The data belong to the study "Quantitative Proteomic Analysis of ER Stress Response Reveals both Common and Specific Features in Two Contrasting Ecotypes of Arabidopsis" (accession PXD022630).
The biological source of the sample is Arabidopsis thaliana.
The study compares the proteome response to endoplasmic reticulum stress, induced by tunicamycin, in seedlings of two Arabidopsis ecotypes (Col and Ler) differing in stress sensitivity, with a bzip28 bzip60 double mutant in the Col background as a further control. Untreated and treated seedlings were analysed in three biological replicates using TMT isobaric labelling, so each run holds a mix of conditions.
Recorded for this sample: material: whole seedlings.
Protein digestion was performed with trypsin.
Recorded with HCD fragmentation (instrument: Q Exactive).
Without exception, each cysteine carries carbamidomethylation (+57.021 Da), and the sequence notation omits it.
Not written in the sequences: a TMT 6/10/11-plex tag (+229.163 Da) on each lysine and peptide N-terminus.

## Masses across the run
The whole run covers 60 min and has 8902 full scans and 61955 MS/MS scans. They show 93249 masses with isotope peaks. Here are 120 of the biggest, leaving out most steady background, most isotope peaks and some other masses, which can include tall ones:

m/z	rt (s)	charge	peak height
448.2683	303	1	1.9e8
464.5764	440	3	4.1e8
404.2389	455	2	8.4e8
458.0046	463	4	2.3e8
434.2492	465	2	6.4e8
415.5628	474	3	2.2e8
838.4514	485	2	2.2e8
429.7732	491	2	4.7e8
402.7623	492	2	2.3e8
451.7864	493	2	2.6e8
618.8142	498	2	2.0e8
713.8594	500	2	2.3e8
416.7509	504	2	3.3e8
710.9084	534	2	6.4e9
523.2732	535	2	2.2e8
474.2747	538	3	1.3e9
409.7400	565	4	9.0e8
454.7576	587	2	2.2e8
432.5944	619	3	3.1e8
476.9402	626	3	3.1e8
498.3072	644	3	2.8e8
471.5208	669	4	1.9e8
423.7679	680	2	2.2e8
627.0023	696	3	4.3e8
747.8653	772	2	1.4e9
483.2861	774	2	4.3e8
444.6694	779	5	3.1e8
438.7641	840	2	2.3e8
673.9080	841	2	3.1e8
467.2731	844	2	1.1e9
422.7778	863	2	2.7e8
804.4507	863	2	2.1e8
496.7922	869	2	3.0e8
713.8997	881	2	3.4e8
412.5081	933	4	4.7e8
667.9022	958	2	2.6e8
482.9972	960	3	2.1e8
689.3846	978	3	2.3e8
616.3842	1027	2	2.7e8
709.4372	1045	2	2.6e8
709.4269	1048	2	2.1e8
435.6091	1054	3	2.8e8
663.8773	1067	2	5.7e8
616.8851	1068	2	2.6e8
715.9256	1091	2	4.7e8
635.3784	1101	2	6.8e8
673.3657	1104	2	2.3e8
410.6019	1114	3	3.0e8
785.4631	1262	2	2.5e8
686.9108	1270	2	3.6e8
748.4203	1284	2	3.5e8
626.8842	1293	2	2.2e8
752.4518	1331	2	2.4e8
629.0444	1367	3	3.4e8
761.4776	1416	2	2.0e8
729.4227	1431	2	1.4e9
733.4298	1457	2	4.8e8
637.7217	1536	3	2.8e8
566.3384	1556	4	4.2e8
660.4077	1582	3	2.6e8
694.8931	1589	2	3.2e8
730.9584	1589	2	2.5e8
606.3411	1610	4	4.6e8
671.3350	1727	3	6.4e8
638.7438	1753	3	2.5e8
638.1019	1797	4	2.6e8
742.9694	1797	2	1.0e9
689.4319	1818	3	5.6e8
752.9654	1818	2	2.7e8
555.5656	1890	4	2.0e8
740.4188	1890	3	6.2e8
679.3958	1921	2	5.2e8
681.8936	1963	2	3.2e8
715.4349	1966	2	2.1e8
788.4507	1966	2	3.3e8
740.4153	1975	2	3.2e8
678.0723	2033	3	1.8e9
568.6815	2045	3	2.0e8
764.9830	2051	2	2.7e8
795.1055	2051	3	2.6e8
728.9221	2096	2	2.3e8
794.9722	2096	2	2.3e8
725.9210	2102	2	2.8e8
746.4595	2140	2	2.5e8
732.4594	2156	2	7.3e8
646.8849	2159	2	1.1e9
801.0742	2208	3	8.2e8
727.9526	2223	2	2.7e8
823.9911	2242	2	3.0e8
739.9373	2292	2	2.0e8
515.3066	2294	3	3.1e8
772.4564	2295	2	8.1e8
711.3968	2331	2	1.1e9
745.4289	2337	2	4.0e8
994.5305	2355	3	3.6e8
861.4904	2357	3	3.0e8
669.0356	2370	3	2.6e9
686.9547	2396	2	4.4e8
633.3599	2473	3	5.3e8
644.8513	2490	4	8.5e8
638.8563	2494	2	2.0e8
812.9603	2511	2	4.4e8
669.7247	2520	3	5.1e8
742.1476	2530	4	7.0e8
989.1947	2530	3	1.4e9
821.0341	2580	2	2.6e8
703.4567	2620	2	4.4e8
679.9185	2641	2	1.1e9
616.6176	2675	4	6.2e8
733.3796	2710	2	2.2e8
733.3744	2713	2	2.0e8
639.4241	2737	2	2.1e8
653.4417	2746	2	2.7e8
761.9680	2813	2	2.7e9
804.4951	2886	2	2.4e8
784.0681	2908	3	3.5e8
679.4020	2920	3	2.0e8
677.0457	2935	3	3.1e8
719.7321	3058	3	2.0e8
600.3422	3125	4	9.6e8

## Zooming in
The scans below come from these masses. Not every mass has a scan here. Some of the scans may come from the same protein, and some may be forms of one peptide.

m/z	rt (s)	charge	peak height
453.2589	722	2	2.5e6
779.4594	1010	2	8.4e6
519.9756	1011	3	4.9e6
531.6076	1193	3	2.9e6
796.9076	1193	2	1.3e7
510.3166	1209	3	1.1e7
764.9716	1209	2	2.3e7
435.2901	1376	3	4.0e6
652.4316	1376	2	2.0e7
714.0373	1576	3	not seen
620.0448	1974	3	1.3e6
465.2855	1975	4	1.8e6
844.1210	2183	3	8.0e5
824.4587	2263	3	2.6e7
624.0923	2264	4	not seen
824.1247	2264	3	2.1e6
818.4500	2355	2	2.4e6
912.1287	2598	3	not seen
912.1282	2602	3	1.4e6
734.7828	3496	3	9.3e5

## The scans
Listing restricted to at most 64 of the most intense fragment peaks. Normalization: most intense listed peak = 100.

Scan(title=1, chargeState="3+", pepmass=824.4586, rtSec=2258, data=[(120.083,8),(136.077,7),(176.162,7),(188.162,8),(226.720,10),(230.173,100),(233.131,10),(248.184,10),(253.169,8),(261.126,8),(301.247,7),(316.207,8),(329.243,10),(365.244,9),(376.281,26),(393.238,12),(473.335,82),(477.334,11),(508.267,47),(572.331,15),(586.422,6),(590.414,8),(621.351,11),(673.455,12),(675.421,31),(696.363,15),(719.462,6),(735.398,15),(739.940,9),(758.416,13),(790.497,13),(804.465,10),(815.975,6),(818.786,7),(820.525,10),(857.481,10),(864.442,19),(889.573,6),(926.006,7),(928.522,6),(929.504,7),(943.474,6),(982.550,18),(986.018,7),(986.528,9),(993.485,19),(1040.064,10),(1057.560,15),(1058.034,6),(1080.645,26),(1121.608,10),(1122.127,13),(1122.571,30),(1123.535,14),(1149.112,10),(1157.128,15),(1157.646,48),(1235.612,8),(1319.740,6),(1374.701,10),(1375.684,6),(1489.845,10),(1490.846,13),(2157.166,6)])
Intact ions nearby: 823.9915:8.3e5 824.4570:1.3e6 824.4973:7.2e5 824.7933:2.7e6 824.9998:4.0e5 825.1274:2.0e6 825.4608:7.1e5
ID: YDINEEELRPYFSLPK, 99%
Source protein: Organellar oligopeptidase A, chloroplastic/mitochondrial (OOP, Q94AM1) (or a close relative)
Explained peaks: 120.083 (immonium F); 136.077 (immonium Y); 230.173 (tag ion); 233.131 (internal-PY-CO); 261.126 (internal-PY); 365.244 (a1); 376.281 (y1); 393.238 (b1); 473.335 (y2); 508.267 (b2); 586.422 (y3); 621.351 (b3); 673.455 (y4); 675.421 (y9(2+)); 696.363 (b9(2+)); 735.398 (b4); 739.940 (y10(2+)); 804.465 (y11(2+)); 818.786 (p-NH3(3+)); 820.525 (y5); 864.442 (b5); 926.006 (y13(2+)); 943.474 (b13(2+)); 982.550 (y14(2+)); 993.485 (b6); 1040.064 (y15(2+)); 1080.645 (y7); 1235.612 (b8); 1374.701 (b9-NH3); 1375.684 (b9-NH3 13C)
Further peaks fit a co-eluting peptide: VNEWVAEITK, charge 2, m/z 823.98; its peaks: 477.334 (y2); 572.331 (b3); 590.414 (y3); 719.462 (y4); 758.416 (b4); 790.497 (y5); 857.481 (b5); 889.573 (y6); 928.522 (b6); 1057.560 (b7)

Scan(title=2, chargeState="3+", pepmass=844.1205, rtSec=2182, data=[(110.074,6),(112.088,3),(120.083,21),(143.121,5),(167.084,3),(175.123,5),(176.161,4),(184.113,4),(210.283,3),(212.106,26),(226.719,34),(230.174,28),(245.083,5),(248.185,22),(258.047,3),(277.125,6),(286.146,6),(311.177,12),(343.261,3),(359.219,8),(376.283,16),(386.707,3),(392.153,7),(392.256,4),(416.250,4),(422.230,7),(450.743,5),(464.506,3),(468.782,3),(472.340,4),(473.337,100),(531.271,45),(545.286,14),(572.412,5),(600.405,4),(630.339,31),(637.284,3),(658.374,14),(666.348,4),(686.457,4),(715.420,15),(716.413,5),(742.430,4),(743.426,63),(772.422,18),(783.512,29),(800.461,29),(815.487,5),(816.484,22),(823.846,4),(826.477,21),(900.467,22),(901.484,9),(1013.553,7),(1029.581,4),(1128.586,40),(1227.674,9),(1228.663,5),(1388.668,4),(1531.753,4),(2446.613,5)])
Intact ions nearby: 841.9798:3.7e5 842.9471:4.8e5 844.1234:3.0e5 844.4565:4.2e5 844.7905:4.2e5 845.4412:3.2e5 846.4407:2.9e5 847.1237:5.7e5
ID: EGEIGGAGLDVFEDEPNVPK, 99%
Source protein: Glycerate dehydrogenase (At2g45630, A0A654FCS2)
Explained peaks: 120.083 (immonium F); 230.174 (tag ion); 286.146 (internal-GLD); 311.177 (internal-PNV); 359.219 (b1); 376.283 (y1); 392.153 (internal-FED); 392.256 (y5(2+)); 416.250 (b2); 473.337 (y2); 545.286 (b3); 572.412 (y3); 658.374 (b4); 686.457 (y4); 715.420 (b5); 716.413 (b5 13C); 772.422 (b6); 783.512 (y5); 900.467 (b8); 901.484 (b8 13C); 1013.553 (b9); 1128.586 (b10); 1227.674 (b11); 1228.663 (b11 13C)

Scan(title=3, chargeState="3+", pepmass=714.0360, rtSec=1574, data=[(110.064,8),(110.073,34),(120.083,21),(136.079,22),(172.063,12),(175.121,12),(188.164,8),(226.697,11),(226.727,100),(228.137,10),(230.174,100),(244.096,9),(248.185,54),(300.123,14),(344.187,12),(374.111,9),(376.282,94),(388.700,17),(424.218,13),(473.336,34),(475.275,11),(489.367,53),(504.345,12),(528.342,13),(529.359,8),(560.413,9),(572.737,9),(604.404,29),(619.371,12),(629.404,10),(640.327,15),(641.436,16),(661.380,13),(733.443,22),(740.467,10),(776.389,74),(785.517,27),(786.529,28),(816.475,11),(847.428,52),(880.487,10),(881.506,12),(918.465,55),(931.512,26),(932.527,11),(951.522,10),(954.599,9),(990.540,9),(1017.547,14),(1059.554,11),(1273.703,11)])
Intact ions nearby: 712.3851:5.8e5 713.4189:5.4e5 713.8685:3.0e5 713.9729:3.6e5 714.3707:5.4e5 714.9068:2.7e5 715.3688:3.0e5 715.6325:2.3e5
ID: SASWDAAVQDM(ox)EDLK, 99%
Source protein: Organellar oligopeptidase A, chloroplastic/mitochondrial (OOP, Q94AM1)
Explained peaks: 230.174 (tag ion); 376.282 (y1); 475.275 (b3); 489.367 (y2); 604.404 (y3); 733.443 (y4); 776.389 (b5); 816.475 (y5-CH4SO); 847.428 (b6); 880.487 (y5); 918.465 (b7); 931.512 (y6-CH4SO); 932.527 (y6-CH4SO 13C); 1017.547 (b8); 1059.554 (y7-CH4SO)

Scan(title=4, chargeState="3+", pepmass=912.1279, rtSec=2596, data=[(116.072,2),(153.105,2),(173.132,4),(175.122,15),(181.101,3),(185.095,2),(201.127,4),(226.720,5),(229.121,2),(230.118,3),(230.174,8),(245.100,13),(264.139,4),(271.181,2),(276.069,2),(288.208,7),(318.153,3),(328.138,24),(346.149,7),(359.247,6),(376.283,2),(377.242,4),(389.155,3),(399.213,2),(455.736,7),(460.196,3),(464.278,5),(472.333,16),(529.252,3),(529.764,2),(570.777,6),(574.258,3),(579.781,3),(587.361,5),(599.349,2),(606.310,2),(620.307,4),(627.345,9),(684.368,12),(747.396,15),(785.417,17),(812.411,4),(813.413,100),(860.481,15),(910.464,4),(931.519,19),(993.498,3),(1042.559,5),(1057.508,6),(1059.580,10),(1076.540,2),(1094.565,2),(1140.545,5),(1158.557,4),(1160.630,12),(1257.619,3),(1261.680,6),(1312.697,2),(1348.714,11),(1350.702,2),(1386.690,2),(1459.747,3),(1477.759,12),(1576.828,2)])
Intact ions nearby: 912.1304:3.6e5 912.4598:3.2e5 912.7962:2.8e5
ID: FSYGEPM(ox)TVESTTQALCDLALR, 99%
Source protein: Proteasome subunit alpha type-5-B (PAE2, Q42134) (or a close relative)
Explained peaks: 173.132 (internal-TV-CO); 175.122 (y1); 201.127 (internal-TV); 229.121 (internal-VE); 230.118 (internal-TQ); 230.174 (tag ion); 245.100 (internal-PM(ox)); 271.181 (y2-NH3); 276.069 (internal-CD); 288.208 (y2); 328.138 (internal-PM(ox)T-H2O); 346.149 (internal-PM(ox)T); 359.247 (y3); 377.242 (b1); 389.155 (internal-LCD); 460.196 (internal-ALCD); 464.278 (b2); 472.333 (y4); 574.258 (internal-PM(ox)TVE); 587.361 (y5); 599.349 (a3); 627.345 (b3); 684.368 (b4); 747.396 (y6); 785.417 (a5); 813.413 (b5); 860.481 (y7); 910.464 (b6); 931.519 (y8); 993.498 (b7-CH4SO); 1042.559 (y9-NH3); 1057.508 (b7); 1059.580 (y9); 1094.565 (b8-CH4SO); 1140.545 (b8-H2O); 1158.557 (b8); 1160.630 (y10); 1257.619 (b9); 1261.680 (y11); 1348.714 (y12); 1459.747 (y13-H2O); 1477.759 (y13); 1576.828 (y14)

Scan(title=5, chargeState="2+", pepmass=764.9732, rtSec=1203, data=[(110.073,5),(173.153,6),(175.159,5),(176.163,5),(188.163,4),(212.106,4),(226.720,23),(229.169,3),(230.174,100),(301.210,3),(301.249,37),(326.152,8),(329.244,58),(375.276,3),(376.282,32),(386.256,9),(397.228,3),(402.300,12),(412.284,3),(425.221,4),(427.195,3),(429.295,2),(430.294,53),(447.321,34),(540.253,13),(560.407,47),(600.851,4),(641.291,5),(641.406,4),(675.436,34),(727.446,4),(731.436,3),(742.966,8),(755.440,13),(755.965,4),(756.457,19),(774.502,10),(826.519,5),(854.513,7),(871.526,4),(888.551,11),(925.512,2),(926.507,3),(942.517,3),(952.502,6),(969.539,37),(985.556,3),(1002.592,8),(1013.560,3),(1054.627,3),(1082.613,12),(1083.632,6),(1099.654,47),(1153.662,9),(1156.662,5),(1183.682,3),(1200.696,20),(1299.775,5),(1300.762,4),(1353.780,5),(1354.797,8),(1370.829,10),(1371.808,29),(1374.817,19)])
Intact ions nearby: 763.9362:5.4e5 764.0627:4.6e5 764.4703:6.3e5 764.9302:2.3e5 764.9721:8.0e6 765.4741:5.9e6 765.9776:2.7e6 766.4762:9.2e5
ID: VTPNNVDIAK, 99%
Source protein: Proteasome subunit alpha type-5-B (PAE2, Q42134) (or a close relative)
Explained peaks: 212.106 (internal-PN); 230.174 (tag ion); 301.249 (a1); 326.152 (internal-PNN); 329.244 (b1); 376.282 (y1); 402.300 (a2); 412.284 (b2-H2O); 425.221 (internal-PNNV); 427.195 (internal-TPNN); 430.294 (b2); 447.321 (y2); 540.253 (internal-PNNVD); 560.407 (y3); 600.851 (y9(2+)); 675.436 (y4); 727.446 (a5); 755.440 (b5); 755.965 (p-H2O(2+)); 756.457 (p-NH3(2+)); 774.502 (y5); 826.519 (a6); 854.513 (b6); 871.526 (y6-NH3); 888.551 (y6); 952.502 (b7-NH3); 969.539 (b7); 1002.592 (y7); 1054.627 (a8); 1082.613 (b8); 1083.632 (b8 13C); 1099.654 (y8); 1153.662 (b9); 1183.682 (y9-NH3); 1200.696 (y9)

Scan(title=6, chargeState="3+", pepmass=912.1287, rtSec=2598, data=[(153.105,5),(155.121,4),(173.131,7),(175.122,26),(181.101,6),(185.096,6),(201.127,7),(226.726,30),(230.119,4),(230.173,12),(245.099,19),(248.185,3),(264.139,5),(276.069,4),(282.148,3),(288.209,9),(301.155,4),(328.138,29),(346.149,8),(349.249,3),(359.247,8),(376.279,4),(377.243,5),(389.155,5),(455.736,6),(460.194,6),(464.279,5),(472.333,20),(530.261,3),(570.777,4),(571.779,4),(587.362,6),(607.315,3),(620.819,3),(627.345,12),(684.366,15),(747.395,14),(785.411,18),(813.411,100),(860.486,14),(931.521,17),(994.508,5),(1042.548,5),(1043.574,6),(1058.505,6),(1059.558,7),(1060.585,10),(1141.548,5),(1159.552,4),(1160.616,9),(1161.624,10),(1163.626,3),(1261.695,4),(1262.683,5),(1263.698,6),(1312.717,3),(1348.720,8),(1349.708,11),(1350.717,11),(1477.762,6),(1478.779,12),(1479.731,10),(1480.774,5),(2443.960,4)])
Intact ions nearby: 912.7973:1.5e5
Same precursor as scan 4 and at about the same time. Shared peaks include that scan's y5, y6, y7, y8, y10, y11, y12 and y13.
ID: FSYGEPM(ox)TVESTTQALCDLALR, 99%
Source protein: Proteasome subunit alpha type-5-B (PAE2, Q42134) (or a close relative)
Explained peaks: 173.131 (internal-TV-CO); 175.122 (y1); 201.127 (internal-TV); 230.119 (internal-TQ); 230.173 (tag ion); 245.099 (internal-PM(ox)); 276.069 (internal-CD); 288.209 (y2); 301.155 (internal-TQA); 328.138 (internal-PM(ox)T-H2O); 346.149 (internal-PM(ox)T); 349.249 (a1); 359.247 (y3); 377.243 (b1); 389.155 (internal-LCD); 460.194 (internal-ALCD); 464.279 (b2); 472.333 (y4); 587.362 (y5); 627.345 (b3); 684.366 (b4); 747.395 (y6); 785.411 (a5); 813.411 (b5); 860.486 (y7); 931.521 (y8); 1042.548 (y9-NH3); 1160.616 (y10); 1161.624 (y10 13C); 1261.695 (y11); 1262.683 (y11 13C); 1263.698 (y11 13C2); 1348.720 (y12); 1349.708 (y12 13C); 1350.717 (y12 13C2); 1477.762 (y13)

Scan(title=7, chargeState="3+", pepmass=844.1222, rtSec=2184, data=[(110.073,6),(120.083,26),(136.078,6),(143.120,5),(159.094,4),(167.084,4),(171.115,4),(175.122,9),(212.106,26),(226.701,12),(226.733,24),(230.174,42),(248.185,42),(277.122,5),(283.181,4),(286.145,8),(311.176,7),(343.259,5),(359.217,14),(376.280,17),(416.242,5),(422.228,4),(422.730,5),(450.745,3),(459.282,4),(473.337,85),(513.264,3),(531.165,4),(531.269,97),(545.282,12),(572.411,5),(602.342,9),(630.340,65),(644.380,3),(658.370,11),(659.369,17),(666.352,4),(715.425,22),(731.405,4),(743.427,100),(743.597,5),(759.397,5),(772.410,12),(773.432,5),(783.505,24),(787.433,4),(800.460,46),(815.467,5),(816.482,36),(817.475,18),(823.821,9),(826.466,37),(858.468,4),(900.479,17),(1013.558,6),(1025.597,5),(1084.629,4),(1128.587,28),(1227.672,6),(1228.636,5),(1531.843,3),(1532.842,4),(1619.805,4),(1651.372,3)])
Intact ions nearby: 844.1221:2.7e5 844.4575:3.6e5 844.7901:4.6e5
Same precursor as scan 2 and at about the same time. Shared peaks include that scan's b8, b9, b10, b11, y1, y2, y3 and y5.
ID: EGEIGGAGLDVFEDEPNVPK, 99%
Source protein: Glycerate dehydrogenase (At2g45630, A0A654FCS2)
Explained peaks: 120.083 (immonium F); 230.174 (tag ion); 286.145 (internal-GLD); 311.176 (internal-PNV); 359.217 (b1); 376.280 (y1); 416.242 (b2); 473.337 (y2); 545.282 (b3); 572.411 (y3); 658.370 (b4); 759.397 (y11(2+)); 772.410 (b6); 783.505 (y5); 900.479 (b8); 1013.558 (b9); 1128.587 (b10); 1227.672 (b11)

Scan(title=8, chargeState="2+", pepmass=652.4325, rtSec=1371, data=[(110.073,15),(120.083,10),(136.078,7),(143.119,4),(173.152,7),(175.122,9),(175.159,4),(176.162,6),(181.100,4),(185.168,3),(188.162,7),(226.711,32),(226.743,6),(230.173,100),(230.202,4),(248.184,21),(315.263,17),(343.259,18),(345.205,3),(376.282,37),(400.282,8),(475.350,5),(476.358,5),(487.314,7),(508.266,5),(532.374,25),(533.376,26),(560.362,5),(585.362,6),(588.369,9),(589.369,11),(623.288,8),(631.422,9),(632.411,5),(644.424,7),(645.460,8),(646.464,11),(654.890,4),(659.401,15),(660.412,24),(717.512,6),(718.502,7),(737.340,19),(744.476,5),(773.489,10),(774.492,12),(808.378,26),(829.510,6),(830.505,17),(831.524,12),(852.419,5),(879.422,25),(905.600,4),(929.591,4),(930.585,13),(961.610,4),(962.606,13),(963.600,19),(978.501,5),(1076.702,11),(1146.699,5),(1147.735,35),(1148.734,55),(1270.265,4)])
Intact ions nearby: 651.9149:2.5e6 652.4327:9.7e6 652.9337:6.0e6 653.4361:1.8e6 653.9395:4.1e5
ID: LGSTAIGVK, 99%
Source protein: Proteasome subunit alpha type-5-B (PAE2, Q42134) (or a close relative)
Explained peaks: 230.173 (tag ion); 315.263 (a1); 343.259 (b1); 376.282 (y1); 400.282 (b2); 475.350 (y2); 487.314 (b3); 532.374 (y3); 560.362 (a4); 588.369 (b4); 645.460 (y4); 659.401 (b5); 829.510 (b7); 961.610 (y8)

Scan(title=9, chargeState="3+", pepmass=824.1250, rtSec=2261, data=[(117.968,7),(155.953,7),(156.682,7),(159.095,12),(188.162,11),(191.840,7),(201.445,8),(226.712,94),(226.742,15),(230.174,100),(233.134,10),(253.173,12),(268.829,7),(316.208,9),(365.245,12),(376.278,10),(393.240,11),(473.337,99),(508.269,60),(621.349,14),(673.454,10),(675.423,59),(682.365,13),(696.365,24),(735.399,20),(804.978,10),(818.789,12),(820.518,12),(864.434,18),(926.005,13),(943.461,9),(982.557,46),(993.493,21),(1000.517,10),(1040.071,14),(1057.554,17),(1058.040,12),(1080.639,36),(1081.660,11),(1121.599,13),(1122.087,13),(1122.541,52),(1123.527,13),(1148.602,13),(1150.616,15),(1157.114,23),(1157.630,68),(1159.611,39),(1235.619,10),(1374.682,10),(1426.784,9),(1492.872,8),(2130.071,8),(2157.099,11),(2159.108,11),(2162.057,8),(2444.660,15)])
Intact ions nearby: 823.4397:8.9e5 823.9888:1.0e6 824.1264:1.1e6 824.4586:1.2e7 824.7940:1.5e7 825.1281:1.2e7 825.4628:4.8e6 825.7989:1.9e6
ID: YNINEEELRPYFSLPK, 90%
Source protein: a variant or close relative of Organellar oligopeptidase A, chloroplastic/mitochondrial (OOP, Q94AM1)
Explained peaks: 230.174 (tag ion); 365.245 (a1); 376.278 (y1); 393.240 (b1); 473.337 (y2); 673.454 (y4); 675.423 (y9(2+)); 735.399 (b10-H2O(2+)); 820.518 (y5); 926.005 (y13(2+)); 982.557 (y14(2+)); 1080.639 (y7); 1081.660 (y7 13C)

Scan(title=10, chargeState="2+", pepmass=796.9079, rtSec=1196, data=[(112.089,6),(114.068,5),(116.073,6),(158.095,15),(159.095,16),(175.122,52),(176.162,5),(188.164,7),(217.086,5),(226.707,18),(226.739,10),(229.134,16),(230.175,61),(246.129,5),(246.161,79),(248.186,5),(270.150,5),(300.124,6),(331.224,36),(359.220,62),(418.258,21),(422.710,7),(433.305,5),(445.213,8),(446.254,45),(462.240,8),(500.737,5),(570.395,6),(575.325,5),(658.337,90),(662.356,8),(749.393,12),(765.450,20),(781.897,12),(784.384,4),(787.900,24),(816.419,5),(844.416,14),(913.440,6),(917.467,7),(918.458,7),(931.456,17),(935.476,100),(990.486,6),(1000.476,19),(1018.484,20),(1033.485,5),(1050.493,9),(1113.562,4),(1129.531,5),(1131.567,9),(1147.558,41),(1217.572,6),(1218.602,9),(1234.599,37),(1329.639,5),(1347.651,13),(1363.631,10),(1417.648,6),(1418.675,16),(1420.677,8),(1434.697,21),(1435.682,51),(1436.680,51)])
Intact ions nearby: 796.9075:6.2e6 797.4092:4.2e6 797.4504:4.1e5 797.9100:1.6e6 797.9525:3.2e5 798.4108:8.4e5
ID: ESPDWSSLSEAR, 99%
Source protein: Organellar oligopeptidase A, chloroplastic/mitochondrial (OOP, Q94AM1)
Explained peaks: 112.089 (immonium R-NH3); 158.095 (y1-NH3); 159.095 (immonium W); 175.122 (y1); 217.086 (internal-SE); 229.134 (y2-NH3); 230.175 (tag ion); 246.161 (y2); 300.124 (internal-SPD); 331.224 (a1); 359.220 (b1); 418.258 (a2); 445.213 (y4-NH3); 446.254 (b2); 462.240 (y4); 575.325 (y5); 658.337 (b4); 662.356 (y6); 749.393 (y7); 787.900 (p-H2O(2+)); 816.419 (a5); 844.416 (b5); 913.440 (b6-H2O); 917.467 (y8-H2O); 918.458 (y8-H2O 13C); 931.456 (b6); 935.476 (y8); 990.486 (a7); 1000.476 (b7-H2O); 1018.484 (b7); 1033.485 (y9-NH3); 1113.562 (b8-H2O); 1131.567 (b8); 1147.558 (y10); 1217.572 (y11-NH3); 1218.602 (b9); 1234.599 (y11); 1329.639 (b10-H2O); 1347.651 (b10)

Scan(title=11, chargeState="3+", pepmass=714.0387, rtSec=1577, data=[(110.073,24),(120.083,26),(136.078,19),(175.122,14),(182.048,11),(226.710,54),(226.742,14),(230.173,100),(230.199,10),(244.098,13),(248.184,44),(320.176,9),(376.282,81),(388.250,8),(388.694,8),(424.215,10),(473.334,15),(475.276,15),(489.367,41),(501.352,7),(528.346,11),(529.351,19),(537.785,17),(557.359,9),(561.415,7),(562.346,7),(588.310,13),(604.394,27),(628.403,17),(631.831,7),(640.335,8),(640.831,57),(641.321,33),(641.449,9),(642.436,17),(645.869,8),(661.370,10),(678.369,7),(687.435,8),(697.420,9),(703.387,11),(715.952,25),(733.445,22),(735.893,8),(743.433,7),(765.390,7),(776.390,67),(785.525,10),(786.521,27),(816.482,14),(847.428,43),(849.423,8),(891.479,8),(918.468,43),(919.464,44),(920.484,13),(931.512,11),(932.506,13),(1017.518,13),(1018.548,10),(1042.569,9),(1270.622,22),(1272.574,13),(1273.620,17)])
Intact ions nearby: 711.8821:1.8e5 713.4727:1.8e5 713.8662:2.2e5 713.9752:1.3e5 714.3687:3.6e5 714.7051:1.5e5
Same precursor as scan 3 and at about the same time. The peaks in common include that scan's b3, b5, b6, b7, y1, y2, y3 and y4.
ID: SASWDAAVQDM(ox)EDLK, 99%
Source protein: Organellar oligopeptidase A, chloroplastic/mitochondrial (OOP, Q94AM1)
Explained peaks: 230.173 (tag ion); 376.282 (y1); 388.250 (b2); 475.276 (b3); 489.367 (y2); 604.394 (y3); 661.370 (b4); 733.445 (y4); 776.390 (b5); 816.482 (y5-CH4SO); 847.428 (b6); 918.468 (b7); 919.464 (b7 13C); 931.512 (y6-CH4SO); 932.506 (y6-CH4SO 13C); 1017.518 (b8)

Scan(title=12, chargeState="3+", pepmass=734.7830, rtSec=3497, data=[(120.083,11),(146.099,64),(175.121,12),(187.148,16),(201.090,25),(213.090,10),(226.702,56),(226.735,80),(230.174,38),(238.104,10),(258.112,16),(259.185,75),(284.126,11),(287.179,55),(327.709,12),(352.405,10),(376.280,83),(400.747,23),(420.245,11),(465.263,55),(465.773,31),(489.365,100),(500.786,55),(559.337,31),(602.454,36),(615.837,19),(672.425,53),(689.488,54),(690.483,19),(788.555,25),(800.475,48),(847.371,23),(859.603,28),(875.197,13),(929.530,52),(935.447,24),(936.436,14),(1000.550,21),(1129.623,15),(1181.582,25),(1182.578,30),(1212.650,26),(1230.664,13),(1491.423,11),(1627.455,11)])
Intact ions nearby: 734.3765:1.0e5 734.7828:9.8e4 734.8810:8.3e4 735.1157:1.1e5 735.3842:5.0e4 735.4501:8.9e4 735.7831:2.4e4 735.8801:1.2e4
ID: DITLQEAETIAVSILK, 50% or DLTLQEAETIAVSILK, 50%
Source protein: Proteasome subunit alpha type-5-B (PAE2, Q42134)
Explained peaks, taking the likeliest candidate: 201.090 (internal-EA); 230.174 (tag ion); 258.112 (internal-QE); 376.280 (y1); 489.365 (y2); 559.337 (b3); 602.454 (y3); 672.425 (b4); 689.488 (y4); 690.483 (y4 13C); 788.555 (y5); 800.475 (b5); 859.603 (y6); 929.530 (b6); 1129.623 (b8); 1212.650 (b9-H2O); 1230.664 (b9)

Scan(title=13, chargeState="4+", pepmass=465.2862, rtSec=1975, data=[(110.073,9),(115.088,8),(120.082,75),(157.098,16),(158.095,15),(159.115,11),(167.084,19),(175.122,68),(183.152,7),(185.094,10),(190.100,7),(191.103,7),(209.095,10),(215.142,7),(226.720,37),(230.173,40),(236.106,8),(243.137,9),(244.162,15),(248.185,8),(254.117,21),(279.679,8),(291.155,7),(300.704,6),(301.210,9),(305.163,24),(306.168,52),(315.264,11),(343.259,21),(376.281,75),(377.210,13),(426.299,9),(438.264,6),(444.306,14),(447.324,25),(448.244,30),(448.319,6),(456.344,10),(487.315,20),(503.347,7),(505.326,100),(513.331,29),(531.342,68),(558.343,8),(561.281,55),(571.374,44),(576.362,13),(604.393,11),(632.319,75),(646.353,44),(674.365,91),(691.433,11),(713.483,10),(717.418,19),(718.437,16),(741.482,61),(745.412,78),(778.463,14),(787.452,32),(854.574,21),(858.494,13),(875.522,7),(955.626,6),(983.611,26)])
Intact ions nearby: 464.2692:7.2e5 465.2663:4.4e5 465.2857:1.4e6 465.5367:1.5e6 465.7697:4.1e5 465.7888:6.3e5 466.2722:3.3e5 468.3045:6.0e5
ID: ITSPLLEPSSVEK, 99%
Source protein: Proteasome subunit alpha type-5-B (PAE2, Q42134) (or a close relative)
Explained peaks: 230.173 (tag ion); 244.162 (y2-H2O(2+)); 315.264 (a1); 343.259 (b1); 376.281 (y1); 426.299 (b2-H2O); 438.264 (y6(2+)); 444.306 (b2); 487.315 (y2-H2O); 503.347 (a3); 505.326 (y2); 513.331 (b3-H2O); 531.342 (b3); 604.393 (y3); 691.433 (y4); 713.483 (a5); 741.482 (b5); 778.463 (y5); 854.574 (b6); 858.494 (y6-NH3); 875.522 (y6); 955.626 (a7); 983.611 (b7)

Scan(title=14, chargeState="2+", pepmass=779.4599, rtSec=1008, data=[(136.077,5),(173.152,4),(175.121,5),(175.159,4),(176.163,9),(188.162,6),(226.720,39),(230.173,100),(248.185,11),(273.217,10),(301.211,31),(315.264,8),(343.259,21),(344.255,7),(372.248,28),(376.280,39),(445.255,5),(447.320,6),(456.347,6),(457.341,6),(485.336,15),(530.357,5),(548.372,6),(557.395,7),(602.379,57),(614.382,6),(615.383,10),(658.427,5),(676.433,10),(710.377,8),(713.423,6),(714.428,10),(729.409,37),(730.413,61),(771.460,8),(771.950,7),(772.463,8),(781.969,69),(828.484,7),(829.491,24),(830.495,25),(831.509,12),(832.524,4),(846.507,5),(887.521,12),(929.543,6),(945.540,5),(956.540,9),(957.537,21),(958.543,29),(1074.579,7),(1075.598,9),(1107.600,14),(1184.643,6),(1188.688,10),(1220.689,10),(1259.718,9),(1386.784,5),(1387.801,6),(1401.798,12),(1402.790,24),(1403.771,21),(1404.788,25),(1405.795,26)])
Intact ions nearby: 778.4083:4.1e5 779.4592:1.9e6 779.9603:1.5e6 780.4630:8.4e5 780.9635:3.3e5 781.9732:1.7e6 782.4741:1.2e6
ID: AAIEDVQPEK, 99%
Source protein: Organellar oligopeptidase A, chloroplastic/mitochondrial (OOP, Q94AM1)
Explained peaks: 230.173 (tag ion); 273.217 (a1); 301.211 (b1); 344.255 (a2); 372.248 (b2); 376.280 (y1); 457.341 (a3); 485.336 (b3); 602.379 (y3); 614.382 (b4); 713.423 (y4-NH3); 729.409 (b5); 828.484 (b6); 829.491 (y5); 830.495 (y5 13C); 831.509 (y5 13C2); 832.524 (y5 13C3); 956.540 (b7)

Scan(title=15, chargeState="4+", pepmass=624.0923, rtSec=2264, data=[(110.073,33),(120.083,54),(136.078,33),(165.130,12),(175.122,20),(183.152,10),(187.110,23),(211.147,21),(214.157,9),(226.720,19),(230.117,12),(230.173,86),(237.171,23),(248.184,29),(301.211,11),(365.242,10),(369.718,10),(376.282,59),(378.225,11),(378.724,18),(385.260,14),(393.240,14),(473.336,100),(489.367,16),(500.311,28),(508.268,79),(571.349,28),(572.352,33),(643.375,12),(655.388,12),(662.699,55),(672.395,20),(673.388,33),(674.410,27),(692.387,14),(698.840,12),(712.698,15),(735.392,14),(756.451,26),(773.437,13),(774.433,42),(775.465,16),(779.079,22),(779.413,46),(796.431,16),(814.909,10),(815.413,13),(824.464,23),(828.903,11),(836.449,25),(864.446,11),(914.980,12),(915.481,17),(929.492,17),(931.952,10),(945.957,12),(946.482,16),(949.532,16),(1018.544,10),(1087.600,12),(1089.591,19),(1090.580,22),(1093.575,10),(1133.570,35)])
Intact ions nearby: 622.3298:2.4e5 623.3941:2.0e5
ID: YDINEEELRPYFSLPK plus a sodium ion in place of a proton (+21.982 Da), site not determined, 40%
Source protein: Organellar oligopeptidase A, chloroplastic/mitochondrial (OOP, Q94AM1) (or a close relative), if the peptide is right
Explained peaks: 120.083 (immonium F); 136.078 (immonium Y); 230.173 (tag ion); 237.171 (y2(2+)); 365.242 (a1); 376.282 (y1); 393.240 (b1); 473.336 (y2); 508.268 (b2); 662.699 (y14(3+)); 698.840 (b9-NH3(2+)); 735.392 (b4); 828.903 (b11-NH3(2+)); 836.449 (a5); 864.446 (b5); 945.957 (b13-NH3(2+))

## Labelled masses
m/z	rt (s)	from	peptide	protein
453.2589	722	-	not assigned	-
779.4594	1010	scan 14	AAIEDVQPEK	OOP
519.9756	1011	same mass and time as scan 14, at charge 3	AAIEDVQPEK	OOP
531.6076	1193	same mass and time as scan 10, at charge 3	ESPDWSSLSEAR	OOP
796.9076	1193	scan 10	ESPDWSSLSEAR	OOP
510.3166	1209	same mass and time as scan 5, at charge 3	VTPNNVDIAK	PAE2 (or a close relative)
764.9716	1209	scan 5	VTPNNVDIAK	PAE2 (or a close relative)
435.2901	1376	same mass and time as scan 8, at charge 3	LGSTAIGVK	PAE2 (or a close relative)
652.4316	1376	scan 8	LGSTAIGVK	PAE2 (or a close relative)
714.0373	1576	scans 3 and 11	SASWDAAVQDM(ox)EDLK	OOP
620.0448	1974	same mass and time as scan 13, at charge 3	ITSPLLEPSSVEK	PAE2 (or a close relative)
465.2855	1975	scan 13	ITSPLLEPSSVEK	PAE2 (or a close relative)
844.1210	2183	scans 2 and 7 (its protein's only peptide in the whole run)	EGEIGGAGLDVFEDEPNVPK	Glycerate dehydrogenase (A0A654FCS2) (rests on one peptide)
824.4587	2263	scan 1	YDINEEELRPYFSLPK	OOP (or a close relative)
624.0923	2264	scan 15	YDINEEELRPYFSLPK plus a sodium ion in place of a proton (+21.982 Da), site not determined (only a guess)	OOP (or a close relative), if the peptide is right
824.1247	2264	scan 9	YNINEEELRPYFSLPK	a variant or close relative of OOP
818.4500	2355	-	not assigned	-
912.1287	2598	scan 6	FSYGEPM(ox)TVESTTQALCDLALR	PAE2 (or a close relative)
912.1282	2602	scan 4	FSYGEPM(ox)TVESTTQALCDLALR	PAE2 (or a close relative)
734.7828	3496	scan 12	DITLQEAETIAVSILK (I or L uncertain)	PAE2

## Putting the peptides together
- Scans 1, 3, 9, 10, 11 and 14: 5 peptides of Organellar oligopeptidase A, chloroplastic/mitochondrial (OOP, Q94AM1) or of its close relatives. Scan 15 may belong here too.
- Scans 4, 5, 6, 8, 12 and 13: 5 peptides of Proteasome subunit alpha type-5-B (PAE2, Q42134). These scans cover residues 33-41, 54-66, 101-122, 186-201 and 208-217 of its 237 residues. 4 of the peptides could also come from a close relative.